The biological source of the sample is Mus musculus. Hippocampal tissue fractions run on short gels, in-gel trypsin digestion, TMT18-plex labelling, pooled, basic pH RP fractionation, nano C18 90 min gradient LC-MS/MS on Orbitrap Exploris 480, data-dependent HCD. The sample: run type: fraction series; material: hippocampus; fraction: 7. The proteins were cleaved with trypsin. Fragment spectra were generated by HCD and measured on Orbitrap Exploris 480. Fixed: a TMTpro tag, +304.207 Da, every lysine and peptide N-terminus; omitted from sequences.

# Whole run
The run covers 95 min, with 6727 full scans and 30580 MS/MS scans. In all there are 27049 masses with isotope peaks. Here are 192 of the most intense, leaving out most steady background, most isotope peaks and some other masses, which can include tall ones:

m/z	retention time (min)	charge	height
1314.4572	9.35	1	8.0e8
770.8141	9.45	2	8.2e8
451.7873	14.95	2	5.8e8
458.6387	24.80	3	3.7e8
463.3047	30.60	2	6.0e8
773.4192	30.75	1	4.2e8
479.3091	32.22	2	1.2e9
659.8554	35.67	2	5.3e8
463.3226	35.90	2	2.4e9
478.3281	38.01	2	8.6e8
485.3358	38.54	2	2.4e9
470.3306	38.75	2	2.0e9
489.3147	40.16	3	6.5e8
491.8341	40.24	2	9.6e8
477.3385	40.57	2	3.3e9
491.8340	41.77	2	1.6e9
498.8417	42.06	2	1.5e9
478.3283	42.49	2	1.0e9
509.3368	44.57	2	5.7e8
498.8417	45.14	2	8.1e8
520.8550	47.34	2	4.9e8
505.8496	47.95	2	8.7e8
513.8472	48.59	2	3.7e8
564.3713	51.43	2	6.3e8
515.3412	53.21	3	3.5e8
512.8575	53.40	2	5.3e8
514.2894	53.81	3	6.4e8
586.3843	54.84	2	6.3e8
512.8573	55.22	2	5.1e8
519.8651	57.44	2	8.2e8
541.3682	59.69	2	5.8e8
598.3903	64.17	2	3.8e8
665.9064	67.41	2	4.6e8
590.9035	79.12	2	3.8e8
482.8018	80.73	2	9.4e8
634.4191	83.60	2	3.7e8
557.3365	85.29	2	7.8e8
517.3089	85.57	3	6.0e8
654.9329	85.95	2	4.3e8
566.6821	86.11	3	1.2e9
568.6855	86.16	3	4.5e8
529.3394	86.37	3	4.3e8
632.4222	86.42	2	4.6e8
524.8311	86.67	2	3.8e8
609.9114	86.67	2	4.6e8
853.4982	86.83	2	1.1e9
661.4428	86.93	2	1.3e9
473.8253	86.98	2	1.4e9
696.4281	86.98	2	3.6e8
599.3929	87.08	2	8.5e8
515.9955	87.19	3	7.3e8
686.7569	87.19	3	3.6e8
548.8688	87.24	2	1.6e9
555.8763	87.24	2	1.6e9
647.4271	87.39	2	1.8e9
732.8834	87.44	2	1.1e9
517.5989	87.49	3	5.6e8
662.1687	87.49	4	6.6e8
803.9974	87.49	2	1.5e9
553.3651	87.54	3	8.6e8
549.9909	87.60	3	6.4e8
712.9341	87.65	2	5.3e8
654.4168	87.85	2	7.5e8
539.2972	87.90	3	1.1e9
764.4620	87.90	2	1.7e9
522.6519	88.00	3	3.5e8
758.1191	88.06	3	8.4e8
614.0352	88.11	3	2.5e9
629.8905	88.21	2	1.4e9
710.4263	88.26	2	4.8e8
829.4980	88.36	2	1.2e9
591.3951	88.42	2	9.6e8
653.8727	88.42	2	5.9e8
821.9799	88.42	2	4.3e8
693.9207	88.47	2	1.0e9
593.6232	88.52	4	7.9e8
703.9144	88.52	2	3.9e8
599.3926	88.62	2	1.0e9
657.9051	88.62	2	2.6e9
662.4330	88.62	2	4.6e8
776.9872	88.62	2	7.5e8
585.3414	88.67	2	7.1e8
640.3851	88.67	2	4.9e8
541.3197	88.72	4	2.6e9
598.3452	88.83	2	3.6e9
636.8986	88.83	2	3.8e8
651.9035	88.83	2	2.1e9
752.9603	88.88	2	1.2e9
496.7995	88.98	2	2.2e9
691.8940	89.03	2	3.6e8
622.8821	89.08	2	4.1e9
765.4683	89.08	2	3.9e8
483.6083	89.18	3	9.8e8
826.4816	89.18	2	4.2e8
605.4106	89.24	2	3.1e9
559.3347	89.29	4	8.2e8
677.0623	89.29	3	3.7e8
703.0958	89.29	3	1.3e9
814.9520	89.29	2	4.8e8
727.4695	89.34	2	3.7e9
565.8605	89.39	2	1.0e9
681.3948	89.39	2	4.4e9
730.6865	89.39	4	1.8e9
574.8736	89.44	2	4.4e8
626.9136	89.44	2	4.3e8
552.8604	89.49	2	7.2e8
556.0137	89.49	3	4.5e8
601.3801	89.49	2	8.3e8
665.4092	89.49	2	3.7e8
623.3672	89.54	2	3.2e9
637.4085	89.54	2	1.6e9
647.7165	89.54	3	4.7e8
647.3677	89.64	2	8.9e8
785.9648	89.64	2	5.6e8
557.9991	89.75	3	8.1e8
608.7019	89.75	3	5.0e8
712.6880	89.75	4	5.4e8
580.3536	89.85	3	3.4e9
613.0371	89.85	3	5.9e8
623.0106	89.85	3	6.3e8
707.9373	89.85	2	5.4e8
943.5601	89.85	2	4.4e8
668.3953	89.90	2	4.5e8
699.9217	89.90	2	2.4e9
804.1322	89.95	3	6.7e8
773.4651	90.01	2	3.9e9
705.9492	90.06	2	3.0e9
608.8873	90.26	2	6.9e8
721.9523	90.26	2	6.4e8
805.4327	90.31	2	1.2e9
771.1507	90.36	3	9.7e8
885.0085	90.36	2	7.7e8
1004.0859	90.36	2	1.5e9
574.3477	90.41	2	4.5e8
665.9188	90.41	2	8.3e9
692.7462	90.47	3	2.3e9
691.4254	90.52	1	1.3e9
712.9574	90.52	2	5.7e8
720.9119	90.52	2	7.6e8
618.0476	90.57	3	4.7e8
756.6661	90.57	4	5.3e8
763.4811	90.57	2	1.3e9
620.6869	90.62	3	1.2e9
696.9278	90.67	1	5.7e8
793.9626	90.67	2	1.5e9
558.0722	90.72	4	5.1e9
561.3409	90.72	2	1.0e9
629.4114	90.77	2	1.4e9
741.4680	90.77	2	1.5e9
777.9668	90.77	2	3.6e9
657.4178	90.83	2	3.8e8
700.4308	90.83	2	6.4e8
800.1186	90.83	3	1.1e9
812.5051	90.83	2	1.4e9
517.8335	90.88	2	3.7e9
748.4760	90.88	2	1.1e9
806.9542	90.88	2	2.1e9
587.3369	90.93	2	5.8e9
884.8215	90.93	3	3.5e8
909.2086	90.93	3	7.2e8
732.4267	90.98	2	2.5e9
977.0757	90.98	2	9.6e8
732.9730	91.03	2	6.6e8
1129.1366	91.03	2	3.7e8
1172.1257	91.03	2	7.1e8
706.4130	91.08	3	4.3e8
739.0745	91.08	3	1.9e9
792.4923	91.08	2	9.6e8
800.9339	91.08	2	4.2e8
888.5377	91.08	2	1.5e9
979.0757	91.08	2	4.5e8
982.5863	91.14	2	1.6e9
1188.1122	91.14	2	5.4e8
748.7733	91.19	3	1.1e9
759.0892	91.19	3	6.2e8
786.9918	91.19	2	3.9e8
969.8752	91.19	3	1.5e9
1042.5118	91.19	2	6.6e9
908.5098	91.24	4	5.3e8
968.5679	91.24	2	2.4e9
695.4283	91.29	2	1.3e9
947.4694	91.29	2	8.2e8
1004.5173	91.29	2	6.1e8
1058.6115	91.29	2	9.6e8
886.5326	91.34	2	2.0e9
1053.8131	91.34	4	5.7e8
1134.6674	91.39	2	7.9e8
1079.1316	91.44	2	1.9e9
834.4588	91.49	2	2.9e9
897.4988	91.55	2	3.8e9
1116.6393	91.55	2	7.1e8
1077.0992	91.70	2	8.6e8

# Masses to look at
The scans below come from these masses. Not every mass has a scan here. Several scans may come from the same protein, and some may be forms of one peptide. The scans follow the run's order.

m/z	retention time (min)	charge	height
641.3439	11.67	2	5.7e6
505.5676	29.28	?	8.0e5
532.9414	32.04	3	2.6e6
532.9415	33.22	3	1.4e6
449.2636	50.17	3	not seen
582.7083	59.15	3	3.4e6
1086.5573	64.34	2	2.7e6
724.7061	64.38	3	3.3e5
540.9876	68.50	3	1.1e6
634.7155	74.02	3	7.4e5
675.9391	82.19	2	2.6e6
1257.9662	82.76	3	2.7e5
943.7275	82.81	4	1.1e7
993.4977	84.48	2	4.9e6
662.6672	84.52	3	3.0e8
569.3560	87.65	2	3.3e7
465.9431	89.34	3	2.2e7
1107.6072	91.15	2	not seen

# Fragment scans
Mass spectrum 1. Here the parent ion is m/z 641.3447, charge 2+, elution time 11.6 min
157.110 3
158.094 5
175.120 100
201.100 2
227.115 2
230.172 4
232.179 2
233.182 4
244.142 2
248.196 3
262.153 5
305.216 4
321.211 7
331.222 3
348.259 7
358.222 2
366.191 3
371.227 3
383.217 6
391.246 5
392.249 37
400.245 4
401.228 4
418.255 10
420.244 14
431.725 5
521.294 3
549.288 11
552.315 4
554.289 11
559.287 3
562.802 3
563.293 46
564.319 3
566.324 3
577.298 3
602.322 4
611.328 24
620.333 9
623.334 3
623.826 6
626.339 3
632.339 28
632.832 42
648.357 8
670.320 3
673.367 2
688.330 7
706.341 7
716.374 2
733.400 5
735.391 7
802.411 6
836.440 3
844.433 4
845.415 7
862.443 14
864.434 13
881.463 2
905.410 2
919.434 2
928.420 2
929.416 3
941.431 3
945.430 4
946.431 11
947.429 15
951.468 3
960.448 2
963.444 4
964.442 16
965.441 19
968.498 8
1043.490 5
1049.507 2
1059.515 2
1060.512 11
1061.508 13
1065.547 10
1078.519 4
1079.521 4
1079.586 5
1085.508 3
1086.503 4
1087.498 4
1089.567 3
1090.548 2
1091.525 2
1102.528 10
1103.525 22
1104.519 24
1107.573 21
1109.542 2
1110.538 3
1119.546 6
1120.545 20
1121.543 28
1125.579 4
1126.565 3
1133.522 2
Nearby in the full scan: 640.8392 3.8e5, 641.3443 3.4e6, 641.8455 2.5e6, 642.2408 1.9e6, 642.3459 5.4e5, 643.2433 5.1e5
Call: DEVSESRR, near certain
Matched peaks: 175.120 -> y1 | 331.222 -> y2 | 418.255 -> y3 | 733.400 -> y6 | 862.443 -> y7 | 431.725 -> y7^2 | 420.244 -> b1 | 549.288 -> b2 | 648.357 -> b3 | 735.391 -> b4 | 864.434 -> b5 | 951.468 -> b6 | 1107.573 -> b7 | 554.289 -> b7^2 | 157.110 -> y1-18 | 158.094 -> y1-17 | 400.245 -> y3-18 | 401.228 -> y3-17 | 716.374 -> y6-17 | 844.433 -> y7-18 | 845.415 -> y7-17 | 1089.567 -> b7-18 | 1090.548 -> b7-17 | 392.249 -> a1 | 521.294 -> a2 | 836.440 -> a5 | 632.339 -> p-18^2 | 632.832 -> p-17^2 | 244.142 -> int SR | 305.216 -> cleaved tag

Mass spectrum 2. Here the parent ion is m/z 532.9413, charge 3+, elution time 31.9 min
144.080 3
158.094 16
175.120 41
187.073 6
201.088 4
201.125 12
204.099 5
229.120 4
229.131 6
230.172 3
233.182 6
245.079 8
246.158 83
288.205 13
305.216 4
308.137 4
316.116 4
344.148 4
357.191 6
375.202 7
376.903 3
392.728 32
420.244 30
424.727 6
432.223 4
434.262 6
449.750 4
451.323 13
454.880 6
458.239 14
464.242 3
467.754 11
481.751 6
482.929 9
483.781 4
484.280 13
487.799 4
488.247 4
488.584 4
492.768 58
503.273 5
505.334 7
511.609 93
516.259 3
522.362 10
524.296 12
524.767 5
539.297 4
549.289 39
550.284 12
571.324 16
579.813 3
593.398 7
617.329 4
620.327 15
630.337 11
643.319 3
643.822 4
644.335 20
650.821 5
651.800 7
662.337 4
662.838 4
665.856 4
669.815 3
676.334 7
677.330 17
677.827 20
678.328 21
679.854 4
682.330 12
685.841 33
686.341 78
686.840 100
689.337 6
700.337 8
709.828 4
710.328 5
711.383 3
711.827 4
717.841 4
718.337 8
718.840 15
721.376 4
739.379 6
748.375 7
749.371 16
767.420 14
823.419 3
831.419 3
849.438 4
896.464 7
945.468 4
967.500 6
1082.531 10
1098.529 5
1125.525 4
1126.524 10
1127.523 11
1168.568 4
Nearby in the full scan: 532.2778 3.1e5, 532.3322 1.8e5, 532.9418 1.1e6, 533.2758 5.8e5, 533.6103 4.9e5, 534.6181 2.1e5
Call: EDAEGRLM(ox)EAR, near certain
Matched peaks: 175.120 -> y1 | 246.158 -> y2 | 375.202 -> y3 | 424.727 -> y7^2 | 524.767 -> y9^2 | 434.262 -> b1 | 549.289 -> b2 | 620.327 -> b3 | 749.371 -> b4 | 481.751 -> b6^2 | 676.334 -> b9^2 | 158.094 -> y1-17 | 229.131 -> y2-17 | 357.191 -> y3-18 | 458.239 -> y4-64 | 571.324 -> y5-64 | 831.419 -> y7-17 | 392.728 -> y7-64^2 | 492.768 -> y9-64^2 | 516.259 -> y9-17^2 | 945.468 -> b6-17 | 721.376 -> a4 | 511.609 -> p-64^3 | 316.116 -> int DAE | 305.216 -> cleaved tag

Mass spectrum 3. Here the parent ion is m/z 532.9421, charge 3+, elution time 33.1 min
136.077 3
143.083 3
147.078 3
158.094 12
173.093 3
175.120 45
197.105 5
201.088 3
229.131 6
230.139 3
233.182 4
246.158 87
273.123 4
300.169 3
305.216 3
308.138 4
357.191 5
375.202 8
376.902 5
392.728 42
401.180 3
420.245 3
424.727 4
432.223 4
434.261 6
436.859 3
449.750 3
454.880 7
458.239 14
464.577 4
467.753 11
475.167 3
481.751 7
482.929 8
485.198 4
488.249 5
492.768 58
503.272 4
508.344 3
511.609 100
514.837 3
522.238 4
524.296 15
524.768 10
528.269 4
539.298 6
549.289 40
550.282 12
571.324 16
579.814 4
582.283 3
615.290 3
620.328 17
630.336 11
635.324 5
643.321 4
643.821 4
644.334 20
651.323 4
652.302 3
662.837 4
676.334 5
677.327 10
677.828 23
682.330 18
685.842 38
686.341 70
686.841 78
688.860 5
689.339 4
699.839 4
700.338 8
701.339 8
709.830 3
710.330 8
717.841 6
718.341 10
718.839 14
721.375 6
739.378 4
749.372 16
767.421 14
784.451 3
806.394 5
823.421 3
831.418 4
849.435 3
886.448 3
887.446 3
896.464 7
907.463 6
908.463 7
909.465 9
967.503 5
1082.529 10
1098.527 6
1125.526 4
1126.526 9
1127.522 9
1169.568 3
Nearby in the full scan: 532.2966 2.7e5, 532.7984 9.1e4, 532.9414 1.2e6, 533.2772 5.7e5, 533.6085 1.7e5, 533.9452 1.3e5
The same precursor as scan 2. Recurring here: that scan's b4, b6^2, b9^2, y1, y2, y3, y7^2 and y9^2.
Call: EDAEGRLM(ox)EAR, near certain
Matched peaks: 175.120 -> y1 | 246.158 -> y2 | 375.202 -> y3 | 522.238 -> y4 | 635.324 -> y5 | 424.727 -> y7^2 | 524.768 -> y9^2 | 582.283 -> y10^2 | 434.261 -> b1 | 549.289 -> b2 | 620.328 -> b3 | 749.372 -> b4 | 806.394 -> b5 | 481.751 -> b6^2 | 676.334 -> b9^2 | 158.094 -> y1-17 | 229.131 -> y2-17 | 357.191 -> y3-18 | 458.239 -> y4-64 | 571.324 -> y5-64 | 784.451 -> y7-64 | 831.418 -> y7-17 | 392.728 -> y7-64^2 | 492.768 -> y9-64^2 | 550.282 -> y10-64^2 | 721.375 -> a4 | 511.609 -> p-64^3 | 305.216 -> cleaved tag

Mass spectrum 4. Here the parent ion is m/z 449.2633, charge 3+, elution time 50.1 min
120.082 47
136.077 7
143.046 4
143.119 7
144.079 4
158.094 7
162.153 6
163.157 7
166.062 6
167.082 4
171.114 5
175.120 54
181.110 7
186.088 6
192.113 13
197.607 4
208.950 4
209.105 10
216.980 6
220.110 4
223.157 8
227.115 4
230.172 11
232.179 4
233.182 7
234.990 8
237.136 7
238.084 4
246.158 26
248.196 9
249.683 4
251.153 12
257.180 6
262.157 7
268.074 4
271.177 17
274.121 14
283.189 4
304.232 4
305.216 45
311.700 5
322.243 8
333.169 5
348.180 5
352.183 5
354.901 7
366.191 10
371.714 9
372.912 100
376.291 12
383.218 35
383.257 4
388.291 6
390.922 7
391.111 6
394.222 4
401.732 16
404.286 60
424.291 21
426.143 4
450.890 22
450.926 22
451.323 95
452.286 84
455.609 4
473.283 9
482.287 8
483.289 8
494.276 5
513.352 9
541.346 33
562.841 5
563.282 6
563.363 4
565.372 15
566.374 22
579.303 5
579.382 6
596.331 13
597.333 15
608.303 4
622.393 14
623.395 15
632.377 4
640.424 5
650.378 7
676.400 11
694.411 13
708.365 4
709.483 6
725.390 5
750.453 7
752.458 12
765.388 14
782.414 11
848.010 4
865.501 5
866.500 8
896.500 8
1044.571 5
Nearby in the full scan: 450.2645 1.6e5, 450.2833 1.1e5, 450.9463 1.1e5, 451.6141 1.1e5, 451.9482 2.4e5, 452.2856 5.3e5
Call: FLGQNVHAR, near certain
Matched peaks: 175.120 -> y1 | 246.158 -> y2 | 383.218 -> y3 | 192.113 -> y3^2 | 482.287 -> y4 | 596.331 -> y5 | 452.286 -> b1 | 565.372 -> b2 | 622.393 -> b3 | 750.453 -> b4 | 158.094 -> y1-17 | 366.191 -> y3-17 | 579.303 -> y5-17 | 424.291 -> a1 | 120.082 -> Imm-F | 305.216 -> cleaved tag

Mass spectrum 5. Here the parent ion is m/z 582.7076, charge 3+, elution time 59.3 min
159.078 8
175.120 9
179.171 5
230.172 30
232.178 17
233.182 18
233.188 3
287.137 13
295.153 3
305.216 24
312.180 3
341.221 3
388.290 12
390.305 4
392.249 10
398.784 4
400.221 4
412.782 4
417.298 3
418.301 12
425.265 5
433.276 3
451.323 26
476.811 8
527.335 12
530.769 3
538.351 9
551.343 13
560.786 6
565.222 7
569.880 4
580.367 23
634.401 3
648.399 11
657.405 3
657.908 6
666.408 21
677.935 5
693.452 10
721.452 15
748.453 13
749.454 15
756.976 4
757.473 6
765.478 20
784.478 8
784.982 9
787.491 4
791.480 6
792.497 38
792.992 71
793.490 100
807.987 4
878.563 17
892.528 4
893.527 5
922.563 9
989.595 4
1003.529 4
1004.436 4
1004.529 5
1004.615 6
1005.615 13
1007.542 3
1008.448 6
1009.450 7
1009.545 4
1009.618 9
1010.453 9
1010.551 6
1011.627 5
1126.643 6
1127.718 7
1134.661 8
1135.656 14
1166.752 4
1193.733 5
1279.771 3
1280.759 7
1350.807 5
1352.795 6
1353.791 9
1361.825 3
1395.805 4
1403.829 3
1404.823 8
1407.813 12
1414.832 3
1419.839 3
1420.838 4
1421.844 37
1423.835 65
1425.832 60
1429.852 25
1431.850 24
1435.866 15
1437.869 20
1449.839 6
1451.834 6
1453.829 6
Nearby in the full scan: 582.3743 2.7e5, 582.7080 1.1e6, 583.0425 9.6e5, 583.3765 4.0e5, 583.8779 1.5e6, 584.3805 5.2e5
Call: SKQTLEK, very likely
Matched peaks: 451.323 -> y1 | 580.367 -> y2 | 693.452 -> y3 | 922.563 -> y5 | 677.935 -> y6^2 | 392.249 -> b1 | 412.782 -> b2^2 | 476.811 -> b3^2 | 527.335 -> b4^2 | 1166.752 -> b5 | 648.399 -> b6^2 | 305.216 -> cleaved tag

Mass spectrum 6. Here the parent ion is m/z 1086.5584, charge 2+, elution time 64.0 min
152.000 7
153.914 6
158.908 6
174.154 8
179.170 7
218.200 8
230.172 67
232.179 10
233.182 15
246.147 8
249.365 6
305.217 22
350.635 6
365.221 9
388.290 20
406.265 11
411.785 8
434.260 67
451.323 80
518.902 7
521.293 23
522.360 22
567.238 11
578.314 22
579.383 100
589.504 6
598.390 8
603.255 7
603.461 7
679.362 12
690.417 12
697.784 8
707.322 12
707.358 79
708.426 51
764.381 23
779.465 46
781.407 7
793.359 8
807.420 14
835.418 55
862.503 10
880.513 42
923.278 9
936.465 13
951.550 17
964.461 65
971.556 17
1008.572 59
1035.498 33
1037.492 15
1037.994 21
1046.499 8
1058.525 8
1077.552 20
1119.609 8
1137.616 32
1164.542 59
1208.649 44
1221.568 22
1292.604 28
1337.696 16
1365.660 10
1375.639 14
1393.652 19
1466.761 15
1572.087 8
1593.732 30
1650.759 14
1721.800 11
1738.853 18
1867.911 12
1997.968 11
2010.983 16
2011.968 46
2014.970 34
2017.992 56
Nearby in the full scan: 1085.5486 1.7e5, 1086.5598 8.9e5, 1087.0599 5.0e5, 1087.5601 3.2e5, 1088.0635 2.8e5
Call: ESGEGAEAEGATAEGAK, near certain
Matched peaks: 451.323 -> y1 | 522.360 -> y2 | 579.383 -> y3 | 708.426 -> y4 | 779.465 -> y5 | 880.513 -> y6 | 951.550 -> y7 | 1008.572 -> y8 | 1137.616 -> y9 | 1208.649 -> y10 | 1337.696 -> y11 | 1738.853 -> y16 | 434.260 -> b1 | 521.293 -> b2 | 578.314 -> b3 | 707.358 -> b4 | 764.381 -> b5 | 835.418 -> b6 | 964.461 -> b7 | 1035.498 -> b8 | 1164.542 -> b9 | 1221.568 -> b10 | 1292.604 -> b11 | 1393.652 -> b12 | 1593.732 -> b14 | 1650.759 -> b15 | 1721.800 -> b16 | 690.417 -> y4-18 | 862.503 -> y6-18 | 1119.609 -> y9-18 | 1375.639 -> b12-18 | 406.265 -> a1 | 679.362 -> a4 | 807.420 -> a6 | 936.465 -> a7 | 1365.660 -> a12 | 1077.552 -> p-18^2 | 305.217 -> cleaved tag

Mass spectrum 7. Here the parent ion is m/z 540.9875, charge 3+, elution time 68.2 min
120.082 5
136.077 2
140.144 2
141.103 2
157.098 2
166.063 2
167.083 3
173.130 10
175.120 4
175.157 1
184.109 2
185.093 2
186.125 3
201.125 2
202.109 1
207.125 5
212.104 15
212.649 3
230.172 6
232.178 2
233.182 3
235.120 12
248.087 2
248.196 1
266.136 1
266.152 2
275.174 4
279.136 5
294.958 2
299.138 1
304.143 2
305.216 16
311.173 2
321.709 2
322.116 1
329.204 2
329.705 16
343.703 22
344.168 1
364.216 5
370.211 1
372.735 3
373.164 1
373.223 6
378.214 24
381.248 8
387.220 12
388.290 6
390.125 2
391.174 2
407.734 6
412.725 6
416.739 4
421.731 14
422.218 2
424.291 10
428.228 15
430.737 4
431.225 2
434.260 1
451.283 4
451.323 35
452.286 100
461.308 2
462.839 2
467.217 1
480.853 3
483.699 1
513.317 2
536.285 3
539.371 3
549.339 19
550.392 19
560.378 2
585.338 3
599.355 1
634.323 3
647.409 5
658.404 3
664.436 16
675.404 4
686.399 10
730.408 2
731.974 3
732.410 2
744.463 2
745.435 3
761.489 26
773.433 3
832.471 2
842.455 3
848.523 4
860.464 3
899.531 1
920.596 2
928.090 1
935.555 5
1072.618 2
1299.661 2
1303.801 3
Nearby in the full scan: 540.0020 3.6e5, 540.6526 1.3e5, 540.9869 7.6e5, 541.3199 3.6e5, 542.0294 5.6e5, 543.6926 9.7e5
Call: FPHSSPNVK, near certain
Matched peaks: 451.323 -> y1 | 550.392 -> y2 | 664.436 -> y3 | 761.489 -> y4 | 381.248 -> y4^2 | 848.523 -> y5 | 935.555 -> y6 | 1072.618 -> y7 | 585.338 -> y8^2 | 452.286 -> b1 | 549.339 -> b2 | 686.399 -> b3 | 343.703 -> b3^2 | 773.433 -> b4 | 387.220 -> b4^2 | 860.464 -> b5 | 430.737 -> b5^2 | 536.285 -> b7^2 | 647.409 -> y3-17 | 744.463 -> y4-17 | 372.735 -> y4-17^2 | 378.214 -> b4-18^2 | 842.455 -> b5-18 | 421.731 -> b5-18^2 | 424.291 -> a1 | 658.404 -> a3 | 745.435 -> a4 | 832.471 -> a5 | 157.098 -> int SP-28 | 167.083 -> int SP-18 | 184.109 -> int PN-28 | 185.093 -> int SP | 207.125 -> int PH-28 | 212.104 -> int PN | 235.120 -> int PH | 299.138 -> int SPN | 311.173 -> int PNV | 120.082 -> Imm-F | 305.216 -> cleaved tag

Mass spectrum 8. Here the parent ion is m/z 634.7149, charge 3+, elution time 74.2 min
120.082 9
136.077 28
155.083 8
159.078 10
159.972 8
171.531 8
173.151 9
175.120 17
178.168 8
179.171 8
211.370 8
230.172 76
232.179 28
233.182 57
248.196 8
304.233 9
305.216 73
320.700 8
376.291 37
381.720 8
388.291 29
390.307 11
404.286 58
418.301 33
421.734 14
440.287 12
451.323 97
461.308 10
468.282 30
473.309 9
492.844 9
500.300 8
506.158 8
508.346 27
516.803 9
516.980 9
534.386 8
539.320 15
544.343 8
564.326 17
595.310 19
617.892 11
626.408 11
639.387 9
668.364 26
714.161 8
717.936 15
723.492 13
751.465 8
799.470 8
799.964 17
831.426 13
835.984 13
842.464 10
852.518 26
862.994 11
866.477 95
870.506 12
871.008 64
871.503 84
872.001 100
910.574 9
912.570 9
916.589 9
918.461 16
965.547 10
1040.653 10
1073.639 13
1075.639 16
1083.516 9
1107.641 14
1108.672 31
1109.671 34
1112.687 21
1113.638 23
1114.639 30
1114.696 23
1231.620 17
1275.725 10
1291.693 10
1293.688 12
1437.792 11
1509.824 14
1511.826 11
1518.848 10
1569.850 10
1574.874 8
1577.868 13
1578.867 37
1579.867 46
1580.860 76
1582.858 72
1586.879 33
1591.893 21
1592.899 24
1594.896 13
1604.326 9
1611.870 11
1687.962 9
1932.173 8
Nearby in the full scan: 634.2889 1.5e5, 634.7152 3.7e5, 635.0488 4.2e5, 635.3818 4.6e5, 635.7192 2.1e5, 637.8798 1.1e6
Call: YAEYSTKK, very likely
Matched peaks: 451.323 -> y1 | 492.844 -> y3^2 | 617.892 -> y5^2 | 717.936 -> y7^2 | 468.282 -> b1 | 539.320 -> b2 | 668.364 -> b3 | 831.426 -> b4 | 918.461 -> b5 | 440.287 -> a1 | 136.077 -> Imm-Y | 305.216 -> cleaved tag

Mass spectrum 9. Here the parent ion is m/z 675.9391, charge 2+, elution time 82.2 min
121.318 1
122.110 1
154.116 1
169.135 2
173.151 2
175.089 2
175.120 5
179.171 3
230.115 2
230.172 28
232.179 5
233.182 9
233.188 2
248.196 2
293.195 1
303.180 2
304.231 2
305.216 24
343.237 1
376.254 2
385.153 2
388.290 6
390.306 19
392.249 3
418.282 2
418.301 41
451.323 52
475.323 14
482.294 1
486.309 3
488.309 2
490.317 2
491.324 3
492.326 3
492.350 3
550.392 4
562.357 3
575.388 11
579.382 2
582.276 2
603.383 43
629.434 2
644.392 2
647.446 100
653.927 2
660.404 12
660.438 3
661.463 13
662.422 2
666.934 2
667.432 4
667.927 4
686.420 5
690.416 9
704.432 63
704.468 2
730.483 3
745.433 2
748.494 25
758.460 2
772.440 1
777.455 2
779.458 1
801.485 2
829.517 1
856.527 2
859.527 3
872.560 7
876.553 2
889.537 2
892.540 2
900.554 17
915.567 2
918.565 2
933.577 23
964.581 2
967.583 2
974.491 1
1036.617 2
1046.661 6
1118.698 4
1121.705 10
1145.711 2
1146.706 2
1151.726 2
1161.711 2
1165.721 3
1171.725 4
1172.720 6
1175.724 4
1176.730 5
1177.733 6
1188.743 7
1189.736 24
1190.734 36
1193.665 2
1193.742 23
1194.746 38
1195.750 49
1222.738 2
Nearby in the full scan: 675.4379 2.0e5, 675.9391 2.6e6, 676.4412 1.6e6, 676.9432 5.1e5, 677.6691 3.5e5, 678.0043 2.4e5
Call: LGQTPVK, near certain
Matched peaks: 451.323 -> y1 | 550.392 -> y2 | 647.446 -> y3 | 748.494 -> y4 | 876.553 -> y5 | 933.577 -> y6 | 418.301 -> b1 | 475.323 -> b2 | 603.383 -> b3 | 704.432 -> b4 | 801.485 -> b5 | 900.554 -> b6 | 629.434 -> y3-18 | 730.483 -> y4-18 | 859.527 -> y5-17 | 915.567 -> y6-18 | 686.420 -> b4-18 | 390.306 -> a1 | 575.388 -> a3 | 872.560 -> a6 | 666.934 -> p-18^2 | 667.432 -> p-17^2 | 230.115 -> int QT | 305.216 -> cleaved tag

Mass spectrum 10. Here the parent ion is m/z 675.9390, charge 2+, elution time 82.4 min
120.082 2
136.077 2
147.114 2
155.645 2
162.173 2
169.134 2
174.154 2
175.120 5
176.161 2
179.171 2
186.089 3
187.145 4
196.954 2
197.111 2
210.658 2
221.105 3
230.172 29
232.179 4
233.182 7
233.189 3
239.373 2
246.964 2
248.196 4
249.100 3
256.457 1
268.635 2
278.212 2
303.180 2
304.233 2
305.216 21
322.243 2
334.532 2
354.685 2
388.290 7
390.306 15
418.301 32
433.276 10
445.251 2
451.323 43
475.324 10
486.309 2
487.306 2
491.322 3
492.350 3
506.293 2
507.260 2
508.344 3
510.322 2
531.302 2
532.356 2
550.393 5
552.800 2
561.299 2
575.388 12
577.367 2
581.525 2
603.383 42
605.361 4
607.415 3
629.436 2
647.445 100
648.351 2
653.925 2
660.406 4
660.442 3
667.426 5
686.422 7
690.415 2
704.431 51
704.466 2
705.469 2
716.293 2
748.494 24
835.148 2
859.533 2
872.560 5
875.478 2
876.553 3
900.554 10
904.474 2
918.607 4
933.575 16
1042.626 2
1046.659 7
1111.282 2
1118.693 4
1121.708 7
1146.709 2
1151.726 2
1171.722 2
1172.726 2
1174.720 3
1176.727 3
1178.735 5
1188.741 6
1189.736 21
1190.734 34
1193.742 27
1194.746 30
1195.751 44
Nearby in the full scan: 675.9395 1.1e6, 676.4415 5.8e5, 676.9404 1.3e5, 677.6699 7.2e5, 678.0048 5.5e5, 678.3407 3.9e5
The same precursor as scan 9 and at about the same time. Shared peaks include scan 9's b4, b6, y1, y2, y3, y4, y5 and y6.
Call: LGQTPVK, near certain
Matched peaks: 451.323 -> y1 | 550.393 -> y2 | 647.445 -> y3 | 748.494 -> y4 | 876.553 -> y5 | 933.575 -> y6 | 418.301 -> b1 | 475.324 -> b2 | 603.383 -> b3 | 704.431 -> b4 | 900.554 -> b6 | 629.436 -> y3-18 | 859.533 -> y5-17 | 686.422 -> b4-18 | 390.306 -> a1 | 575.388 -> a3 | 872.560 -> a6 | 667.426 -> p-17^2 | 186.089 -> int GQ | 305.216 -> cleaved tag

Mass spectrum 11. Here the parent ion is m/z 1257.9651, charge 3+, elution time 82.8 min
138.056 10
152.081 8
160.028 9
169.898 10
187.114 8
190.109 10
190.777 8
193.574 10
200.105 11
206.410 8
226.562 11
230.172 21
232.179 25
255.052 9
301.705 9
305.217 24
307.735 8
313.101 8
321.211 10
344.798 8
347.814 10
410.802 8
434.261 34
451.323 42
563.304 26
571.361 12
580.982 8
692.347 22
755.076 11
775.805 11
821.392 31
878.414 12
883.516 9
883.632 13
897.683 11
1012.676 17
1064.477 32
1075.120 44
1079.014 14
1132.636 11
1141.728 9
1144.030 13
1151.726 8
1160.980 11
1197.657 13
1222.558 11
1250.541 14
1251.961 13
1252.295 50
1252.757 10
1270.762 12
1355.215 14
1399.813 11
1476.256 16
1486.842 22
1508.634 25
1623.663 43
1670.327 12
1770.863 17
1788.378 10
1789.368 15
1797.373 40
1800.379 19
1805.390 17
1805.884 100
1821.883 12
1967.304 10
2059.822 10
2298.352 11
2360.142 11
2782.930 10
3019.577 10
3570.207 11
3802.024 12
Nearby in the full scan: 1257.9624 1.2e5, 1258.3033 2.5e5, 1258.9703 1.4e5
Call: EEEEGGEGEEEDTKESEEEEKK, near certain
Matched peaks: 451.323 -> y1 | 883.632 -> y2 | 1012.676 -> y3 | 1141.728 -> y4 | 571.361 -> y4^2 | 1270.762 -> y5 | 1399.813 -> y6 | 1486.842 -> y7 | 1075.120 -> y10^2 | 1132.636 -> y11^2 | 1476.256 -> y18^2 | 434.261 -> b1 | 563.304 -> b2 | 692.347 -> b3 | 821.392 -> b4 | 878.414 -> b5 | 1064.477 -> b7 | 1250.541 -> b9 | 1508.634 -> b11 | 1623.663 -> b12 | 1079.014 -> b14^2 | 1252.757 -> y5-18 | 1222.558 -> a9 | 1251.961 -> p-18^3 | 1252.295 -> p-17^3 | 305.217 -> cleaved tag

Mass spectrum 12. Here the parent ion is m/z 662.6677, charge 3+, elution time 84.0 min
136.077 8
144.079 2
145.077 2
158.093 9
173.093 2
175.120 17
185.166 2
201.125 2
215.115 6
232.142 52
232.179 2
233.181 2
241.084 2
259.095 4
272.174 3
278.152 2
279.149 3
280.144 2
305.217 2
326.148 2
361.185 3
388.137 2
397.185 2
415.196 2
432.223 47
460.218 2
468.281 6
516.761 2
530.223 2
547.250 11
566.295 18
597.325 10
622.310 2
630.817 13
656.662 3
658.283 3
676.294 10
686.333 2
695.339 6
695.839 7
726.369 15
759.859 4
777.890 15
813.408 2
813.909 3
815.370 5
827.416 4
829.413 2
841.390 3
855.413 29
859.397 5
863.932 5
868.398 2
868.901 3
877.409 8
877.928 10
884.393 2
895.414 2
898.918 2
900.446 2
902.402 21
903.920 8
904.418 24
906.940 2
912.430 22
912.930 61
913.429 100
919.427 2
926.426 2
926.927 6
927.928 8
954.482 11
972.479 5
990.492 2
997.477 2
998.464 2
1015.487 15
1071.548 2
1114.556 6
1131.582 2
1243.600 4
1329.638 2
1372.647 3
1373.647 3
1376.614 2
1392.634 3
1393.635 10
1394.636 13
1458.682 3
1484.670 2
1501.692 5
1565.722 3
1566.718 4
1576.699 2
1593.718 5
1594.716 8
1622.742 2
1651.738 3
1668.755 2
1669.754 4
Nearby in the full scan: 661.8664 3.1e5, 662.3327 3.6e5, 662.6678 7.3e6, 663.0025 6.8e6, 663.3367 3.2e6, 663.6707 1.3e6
Call: YEEEVLSREDAEGR, near certain
Matched peaks: 175.120 -> y1 | 232.142 -> y2 | 361.185 -> y3 | 432.223 -> y4 | 547.250 -> y5 | 676.294 -> y6 | 919.427 -> y8 | 460.218 -> y8^2 | 516.761 -> y9^2 | 1131.582 -> y10 | 566.295 -> y10^2 | 630.817 -> y11^2 | 695.339 -> y12^2 | 759.859 -> y13^2 | 468.281 -> b1 | 597.325 -> b2 | 726.369 -> b3 | 855.413 -> b4 | 954.482 -> b5 | 777.890 -> b10^2 | 813.408 -> b11^2 | 877.928 -> b12^2 | 158.093 -> y1-17 | 215.115 -> y2-17 | 415.196 -> y4-17 | 530.223 -> y5-17 | 658.283 -> y6-18 | 815.370 -> y7-17 | 902.402 -> y8-17 | 1015.487 -> y9-17 | 1114.556 -> y10-17 | 1243.600 -> y11-17 | 622.310 -> y11-17^2 | 1372.647 -> y12-17 | 686.333 -> y12-18^2 | 1501.692 -> y13-17 | 827.416 -> a4 | 656.662 -> p-18^3 | 201.125 -> int LS | 241.084 -> int EE-18 | 259.095 -> int EE | 388.137 -> int EEE | 136.077 -> Imm-Y | 305.217 -> cleaved tag | 695.839 -> y12^2 isotope | 813.909 -> b11^2 isotope | 1373.647 -> y12-17 isotope

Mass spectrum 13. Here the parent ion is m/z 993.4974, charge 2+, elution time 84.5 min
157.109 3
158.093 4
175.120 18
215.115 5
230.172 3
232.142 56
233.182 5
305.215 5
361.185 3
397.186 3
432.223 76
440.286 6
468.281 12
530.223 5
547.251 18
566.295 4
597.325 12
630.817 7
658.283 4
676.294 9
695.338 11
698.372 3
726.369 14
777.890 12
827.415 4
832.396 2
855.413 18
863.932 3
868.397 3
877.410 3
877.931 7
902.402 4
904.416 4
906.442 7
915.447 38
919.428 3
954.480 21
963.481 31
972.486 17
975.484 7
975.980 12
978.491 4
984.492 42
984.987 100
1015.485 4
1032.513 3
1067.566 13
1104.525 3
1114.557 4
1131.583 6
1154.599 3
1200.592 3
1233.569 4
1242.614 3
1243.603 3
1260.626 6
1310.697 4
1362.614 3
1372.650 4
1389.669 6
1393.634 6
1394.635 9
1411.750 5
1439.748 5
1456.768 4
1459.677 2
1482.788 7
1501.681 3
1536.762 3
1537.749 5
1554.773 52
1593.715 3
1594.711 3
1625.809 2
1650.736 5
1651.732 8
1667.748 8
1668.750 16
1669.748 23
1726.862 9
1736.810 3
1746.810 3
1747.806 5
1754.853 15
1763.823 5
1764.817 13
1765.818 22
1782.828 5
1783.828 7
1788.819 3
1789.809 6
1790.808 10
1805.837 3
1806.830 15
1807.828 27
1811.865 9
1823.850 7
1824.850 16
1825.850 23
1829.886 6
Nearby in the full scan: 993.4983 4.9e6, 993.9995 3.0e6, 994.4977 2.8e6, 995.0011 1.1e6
The same neutral mass as scan 12, at another charge and at about the same time. The peaks in common include that scan's y4, y5, y6, y8, y10, y10^2, y11^2 and y12^2.
Call: YEEEVLSREDAEGR, near certain
Matched peaks: 175.120 -> y1 | 232.142 -> y2 | 361.185 -> y3 | 432.223 -> y4 | 547.251 -> y5 | 676.294 -> y6 | 832.396 -> y7 | 919.428 -> y8 | 1032.513 -> y9 | 1131.583 -> y10 | 566.295 -> y10^2 | 1260.626 -> y11 | 630.817 -> y11^2 | 1389.669 -> y12 | 695.338 -> y12^2 | 468.281 -> b1 | 597.325 -> b2 | 726.369 -> b3 | 855.413 -> b4 | 954.480 -> b5 | 1067.566 -> b6 | 1154.599 -> b7 | 1310.697 -> b8 | 1439.748 -> b9 | 1554.773 -> b10 | 777.890 -> b10^2 | 1625.809 -> b11 | 1754.853 -> b12 | 877.931 -> b12^2 | 1811.865 -> b13 | 906.442 -> b13^2 | 157.109 -> y1-18 | 158.093 -> y1-17 | 215.115 -> y2-17 | 530.223 -> y5-17 | 658.283 -> y6-18 | 902.402 -> y8-17 | 1015.485 -> y9-17 | 1114.557 -> y10-17 | 1242.614 -> y11-18 | 1243.603 -> y11-17 | 1372.650 -> y12-17 | 1501.681 -> y13-17 | 1536.762 -> b10-18 | 1537.749 -> b10-17 | 440.286 -> a1 | 698.372 -> a3 | 827.415 -> a4 | 1411.750 -> a9 | 1726.862 -> a12 | 984.492 -> p-18^2 | 984.987 -> p-17^2 | 305.215 -> cleaved tag

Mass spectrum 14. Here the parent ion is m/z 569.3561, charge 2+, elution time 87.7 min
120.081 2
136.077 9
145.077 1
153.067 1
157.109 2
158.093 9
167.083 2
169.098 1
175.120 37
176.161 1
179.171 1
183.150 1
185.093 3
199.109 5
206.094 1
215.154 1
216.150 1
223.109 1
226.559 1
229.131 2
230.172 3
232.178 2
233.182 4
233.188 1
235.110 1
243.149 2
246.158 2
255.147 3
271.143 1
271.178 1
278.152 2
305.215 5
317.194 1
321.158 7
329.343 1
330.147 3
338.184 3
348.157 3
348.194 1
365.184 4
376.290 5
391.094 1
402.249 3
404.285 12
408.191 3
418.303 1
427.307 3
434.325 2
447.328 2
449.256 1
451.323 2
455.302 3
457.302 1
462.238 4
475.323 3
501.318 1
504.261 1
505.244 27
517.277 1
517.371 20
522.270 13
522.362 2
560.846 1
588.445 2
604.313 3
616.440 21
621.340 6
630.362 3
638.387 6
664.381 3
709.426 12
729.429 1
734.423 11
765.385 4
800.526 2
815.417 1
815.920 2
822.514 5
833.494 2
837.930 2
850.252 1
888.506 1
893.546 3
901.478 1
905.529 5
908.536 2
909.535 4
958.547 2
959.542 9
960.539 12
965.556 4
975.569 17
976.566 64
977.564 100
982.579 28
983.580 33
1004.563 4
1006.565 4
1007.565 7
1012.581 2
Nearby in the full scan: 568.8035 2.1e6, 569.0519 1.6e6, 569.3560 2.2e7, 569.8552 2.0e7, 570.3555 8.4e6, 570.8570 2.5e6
Call: VLVPSYR, very likely
Matched peaks: 175.120 -> y1 | 338.184 -> y2 | 522.270 -> y4 | 621.340 -> y5 | 734.423 -> y6 | 404.285 -> b1 | 517.371 -> b2 | 616.440 -> b3 | 800.526 -> b5 | 157.109 -> y1-18 | 158.093 -> y1-17 | 321.158 -> y2-17 | 408.191 -> y3-17 | 504.261 -> y4-18 | 505.244 -> y4-17 | 604.313 -> y5-17 | 376.290 -> a1 | 588.445 -> a3 | 560.846 -> p-17^2 | 330.147 -> int PSY-18 | 348.157 -> int PSY | 136.077 -> Imm-Y | 305.215 -> cleaved tag

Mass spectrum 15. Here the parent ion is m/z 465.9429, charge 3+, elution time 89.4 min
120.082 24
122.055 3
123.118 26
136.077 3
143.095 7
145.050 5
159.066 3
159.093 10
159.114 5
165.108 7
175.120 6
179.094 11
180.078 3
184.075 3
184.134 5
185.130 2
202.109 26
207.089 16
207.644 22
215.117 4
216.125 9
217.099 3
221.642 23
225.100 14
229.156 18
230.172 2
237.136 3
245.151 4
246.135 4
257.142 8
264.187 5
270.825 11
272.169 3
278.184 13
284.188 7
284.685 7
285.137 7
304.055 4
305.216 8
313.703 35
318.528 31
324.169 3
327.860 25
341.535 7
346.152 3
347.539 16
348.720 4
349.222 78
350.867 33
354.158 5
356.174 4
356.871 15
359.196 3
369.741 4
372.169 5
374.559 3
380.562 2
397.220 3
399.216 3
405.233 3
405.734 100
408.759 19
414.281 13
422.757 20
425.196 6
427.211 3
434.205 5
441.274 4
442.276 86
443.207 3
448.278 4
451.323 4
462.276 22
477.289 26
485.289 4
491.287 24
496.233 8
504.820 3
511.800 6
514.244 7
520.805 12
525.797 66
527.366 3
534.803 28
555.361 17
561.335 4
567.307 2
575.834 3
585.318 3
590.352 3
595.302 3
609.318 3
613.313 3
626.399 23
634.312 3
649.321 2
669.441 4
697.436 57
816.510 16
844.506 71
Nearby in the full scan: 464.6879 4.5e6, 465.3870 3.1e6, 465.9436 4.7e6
Call: HIAAFHSVLP, very likely
Matched peaks: 229.156 -> y2 | 442.276 -> b1 | 221.642 -> b1^2 | 555.361 -> b2 | 278.184 -> b2^2 | 626.399 -> b3 | 313.703 -> b3^2 | 697.436 -> b4 | 349.222 -> b4^2 | 844.506 -> b5 | 422.757 -> b5^2 | 491.287 -> b6^2 | 534.803 -> b7^2 | 525.797 -> b7-18^2 | 414.281 -> a1 | 527.366 -> a2 | 669.441 -> a4 | 816.510 -> a5 | 185.130 -> int IA | 207.089 -> int HS-18 | 225.100 -> int HS | 257.142 -> int FH-28 | 285.137 -> int FH | 324.169 -> int HSV | 354.158 -> int FHS-18 | 356.174 -> int AFH | 372.169 -> int FHS | 427.211 -> int AAFH | 443.207 -> int AFHS | 120.082 -> Imm-F | 305.216 -> cleaved tag

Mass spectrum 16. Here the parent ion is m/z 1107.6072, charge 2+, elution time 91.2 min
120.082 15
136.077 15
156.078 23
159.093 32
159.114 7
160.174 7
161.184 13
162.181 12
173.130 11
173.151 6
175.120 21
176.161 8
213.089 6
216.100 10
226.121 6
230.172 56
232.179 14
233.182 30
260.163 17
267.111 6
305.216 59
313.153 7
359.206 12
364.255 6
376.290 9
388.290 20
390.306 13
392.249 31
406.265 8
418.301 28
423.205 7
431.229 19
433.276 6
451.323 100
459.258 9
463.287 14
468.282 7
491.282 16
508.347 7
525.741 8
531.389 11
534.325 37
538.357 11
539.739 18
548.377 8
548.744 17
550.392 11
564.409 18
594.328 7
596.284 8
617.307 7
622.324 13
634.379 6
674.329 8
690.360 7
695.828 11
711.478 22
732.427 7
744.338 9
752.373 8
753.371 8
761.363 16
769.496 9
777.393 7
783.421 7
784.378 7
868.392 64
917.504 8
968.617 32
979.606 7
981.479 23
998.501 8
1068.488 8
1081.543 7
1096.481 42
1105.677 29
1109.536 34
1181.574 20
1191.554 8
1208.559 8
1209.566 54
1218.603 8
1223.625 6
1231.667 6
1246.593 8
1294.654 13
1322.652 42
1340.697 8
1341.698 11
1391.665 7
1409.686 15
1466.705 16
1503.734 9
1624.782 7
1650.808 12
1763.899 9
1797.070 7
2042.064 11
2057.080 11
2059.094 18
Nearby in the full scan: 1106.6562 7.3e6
Call: GEMMDLQHGSLFLK, near certain
Matched peaks: 451.323 -> y1 | 564.409 -> y2 | 711.478 -> y3 | 968.617 -> y6 | 1105.677 -> y7 | 491.282 -> b2 | 622.324 -> b3 | 753.371 -> b4 | 868.392 -> b5 | 981.479 -> b6 | 1109.536 -> b7 | 1246.593 -> b8 | 695.828 -> b10^2 | 1503.734 -> b11 | 752.373 -> b11^2 | 1650.808 -> b12 | 1763.899 -> b13 | 463.287 -> a2 | 594.328 -> a3 | 1081.543 -> a7 | 1218.603 -> a8 | 120.082 -> Imm-F | 305.216 -> cleaved tag

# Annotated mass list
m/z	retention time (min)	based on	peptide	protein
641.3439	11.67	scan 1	DEVSESRR	Nefl
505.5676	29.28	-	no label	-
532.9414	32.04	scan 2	EDAEGRLM(ox)EAR	Nefl
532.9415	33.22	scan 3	EDAEGRLM(ox)EAR	Nefl
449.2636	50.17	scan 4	FLGQNVHAR	Inpp4a
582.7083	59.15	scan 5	SKQTLEK	Myh11
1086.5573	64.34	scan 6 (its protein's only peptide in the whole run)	ESGEGAEAEGATAEGAK	Marcks (rests on one peptide)
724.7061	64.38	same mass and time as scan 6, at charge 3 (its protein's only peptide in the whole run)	ESGEGAEAEGATAEGAK	Marcks (rests on one peptide)
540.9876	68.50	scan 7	FPHSSPNVK	Dgkb
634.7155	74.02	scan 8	YAEYSTKK	Dgkb
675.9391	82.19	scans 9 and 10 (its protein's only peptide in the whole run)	LGQTPVK	Dph2 (rests on one peptide)
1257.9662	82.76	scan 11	EEEEGGEGEEEDTKESEEEEKK	Nefl
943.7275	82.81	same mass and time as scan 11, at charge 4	EEEEGGEGEEEDTKESEEEEKK	Nefl
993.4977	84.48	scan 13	YEEEVLSREDAEGR	Nefl
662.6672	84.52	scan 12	YEEEVLSREDAEGR	Nefl
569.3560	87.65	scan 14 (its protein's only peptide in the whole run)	VLVPSYR	Lmo7 (rests on one peptide)
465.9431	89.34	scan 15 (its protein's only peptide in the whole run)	HIAAFHSVLP	Sco2 (rests on one peptide)
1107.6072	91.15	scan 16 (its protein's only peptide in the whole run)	GEMMDLQHGSLFLK	Ldha (rests on one peptide)

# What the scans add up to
- Scans 1, 2, 3, 11, 12 and 13: 4 peptides of Neurofilament light polypeptide (Nefl, P08551). These scans cover residues 178-196, 304-311 and 508-529 of its 543 residues.
- Scans 7 and 8: 2 peptides of Diacylglycerol kinase beta (Dgkb, Q6NS52). These scans cover residues 21-28 and 91-99 of its 802 residues.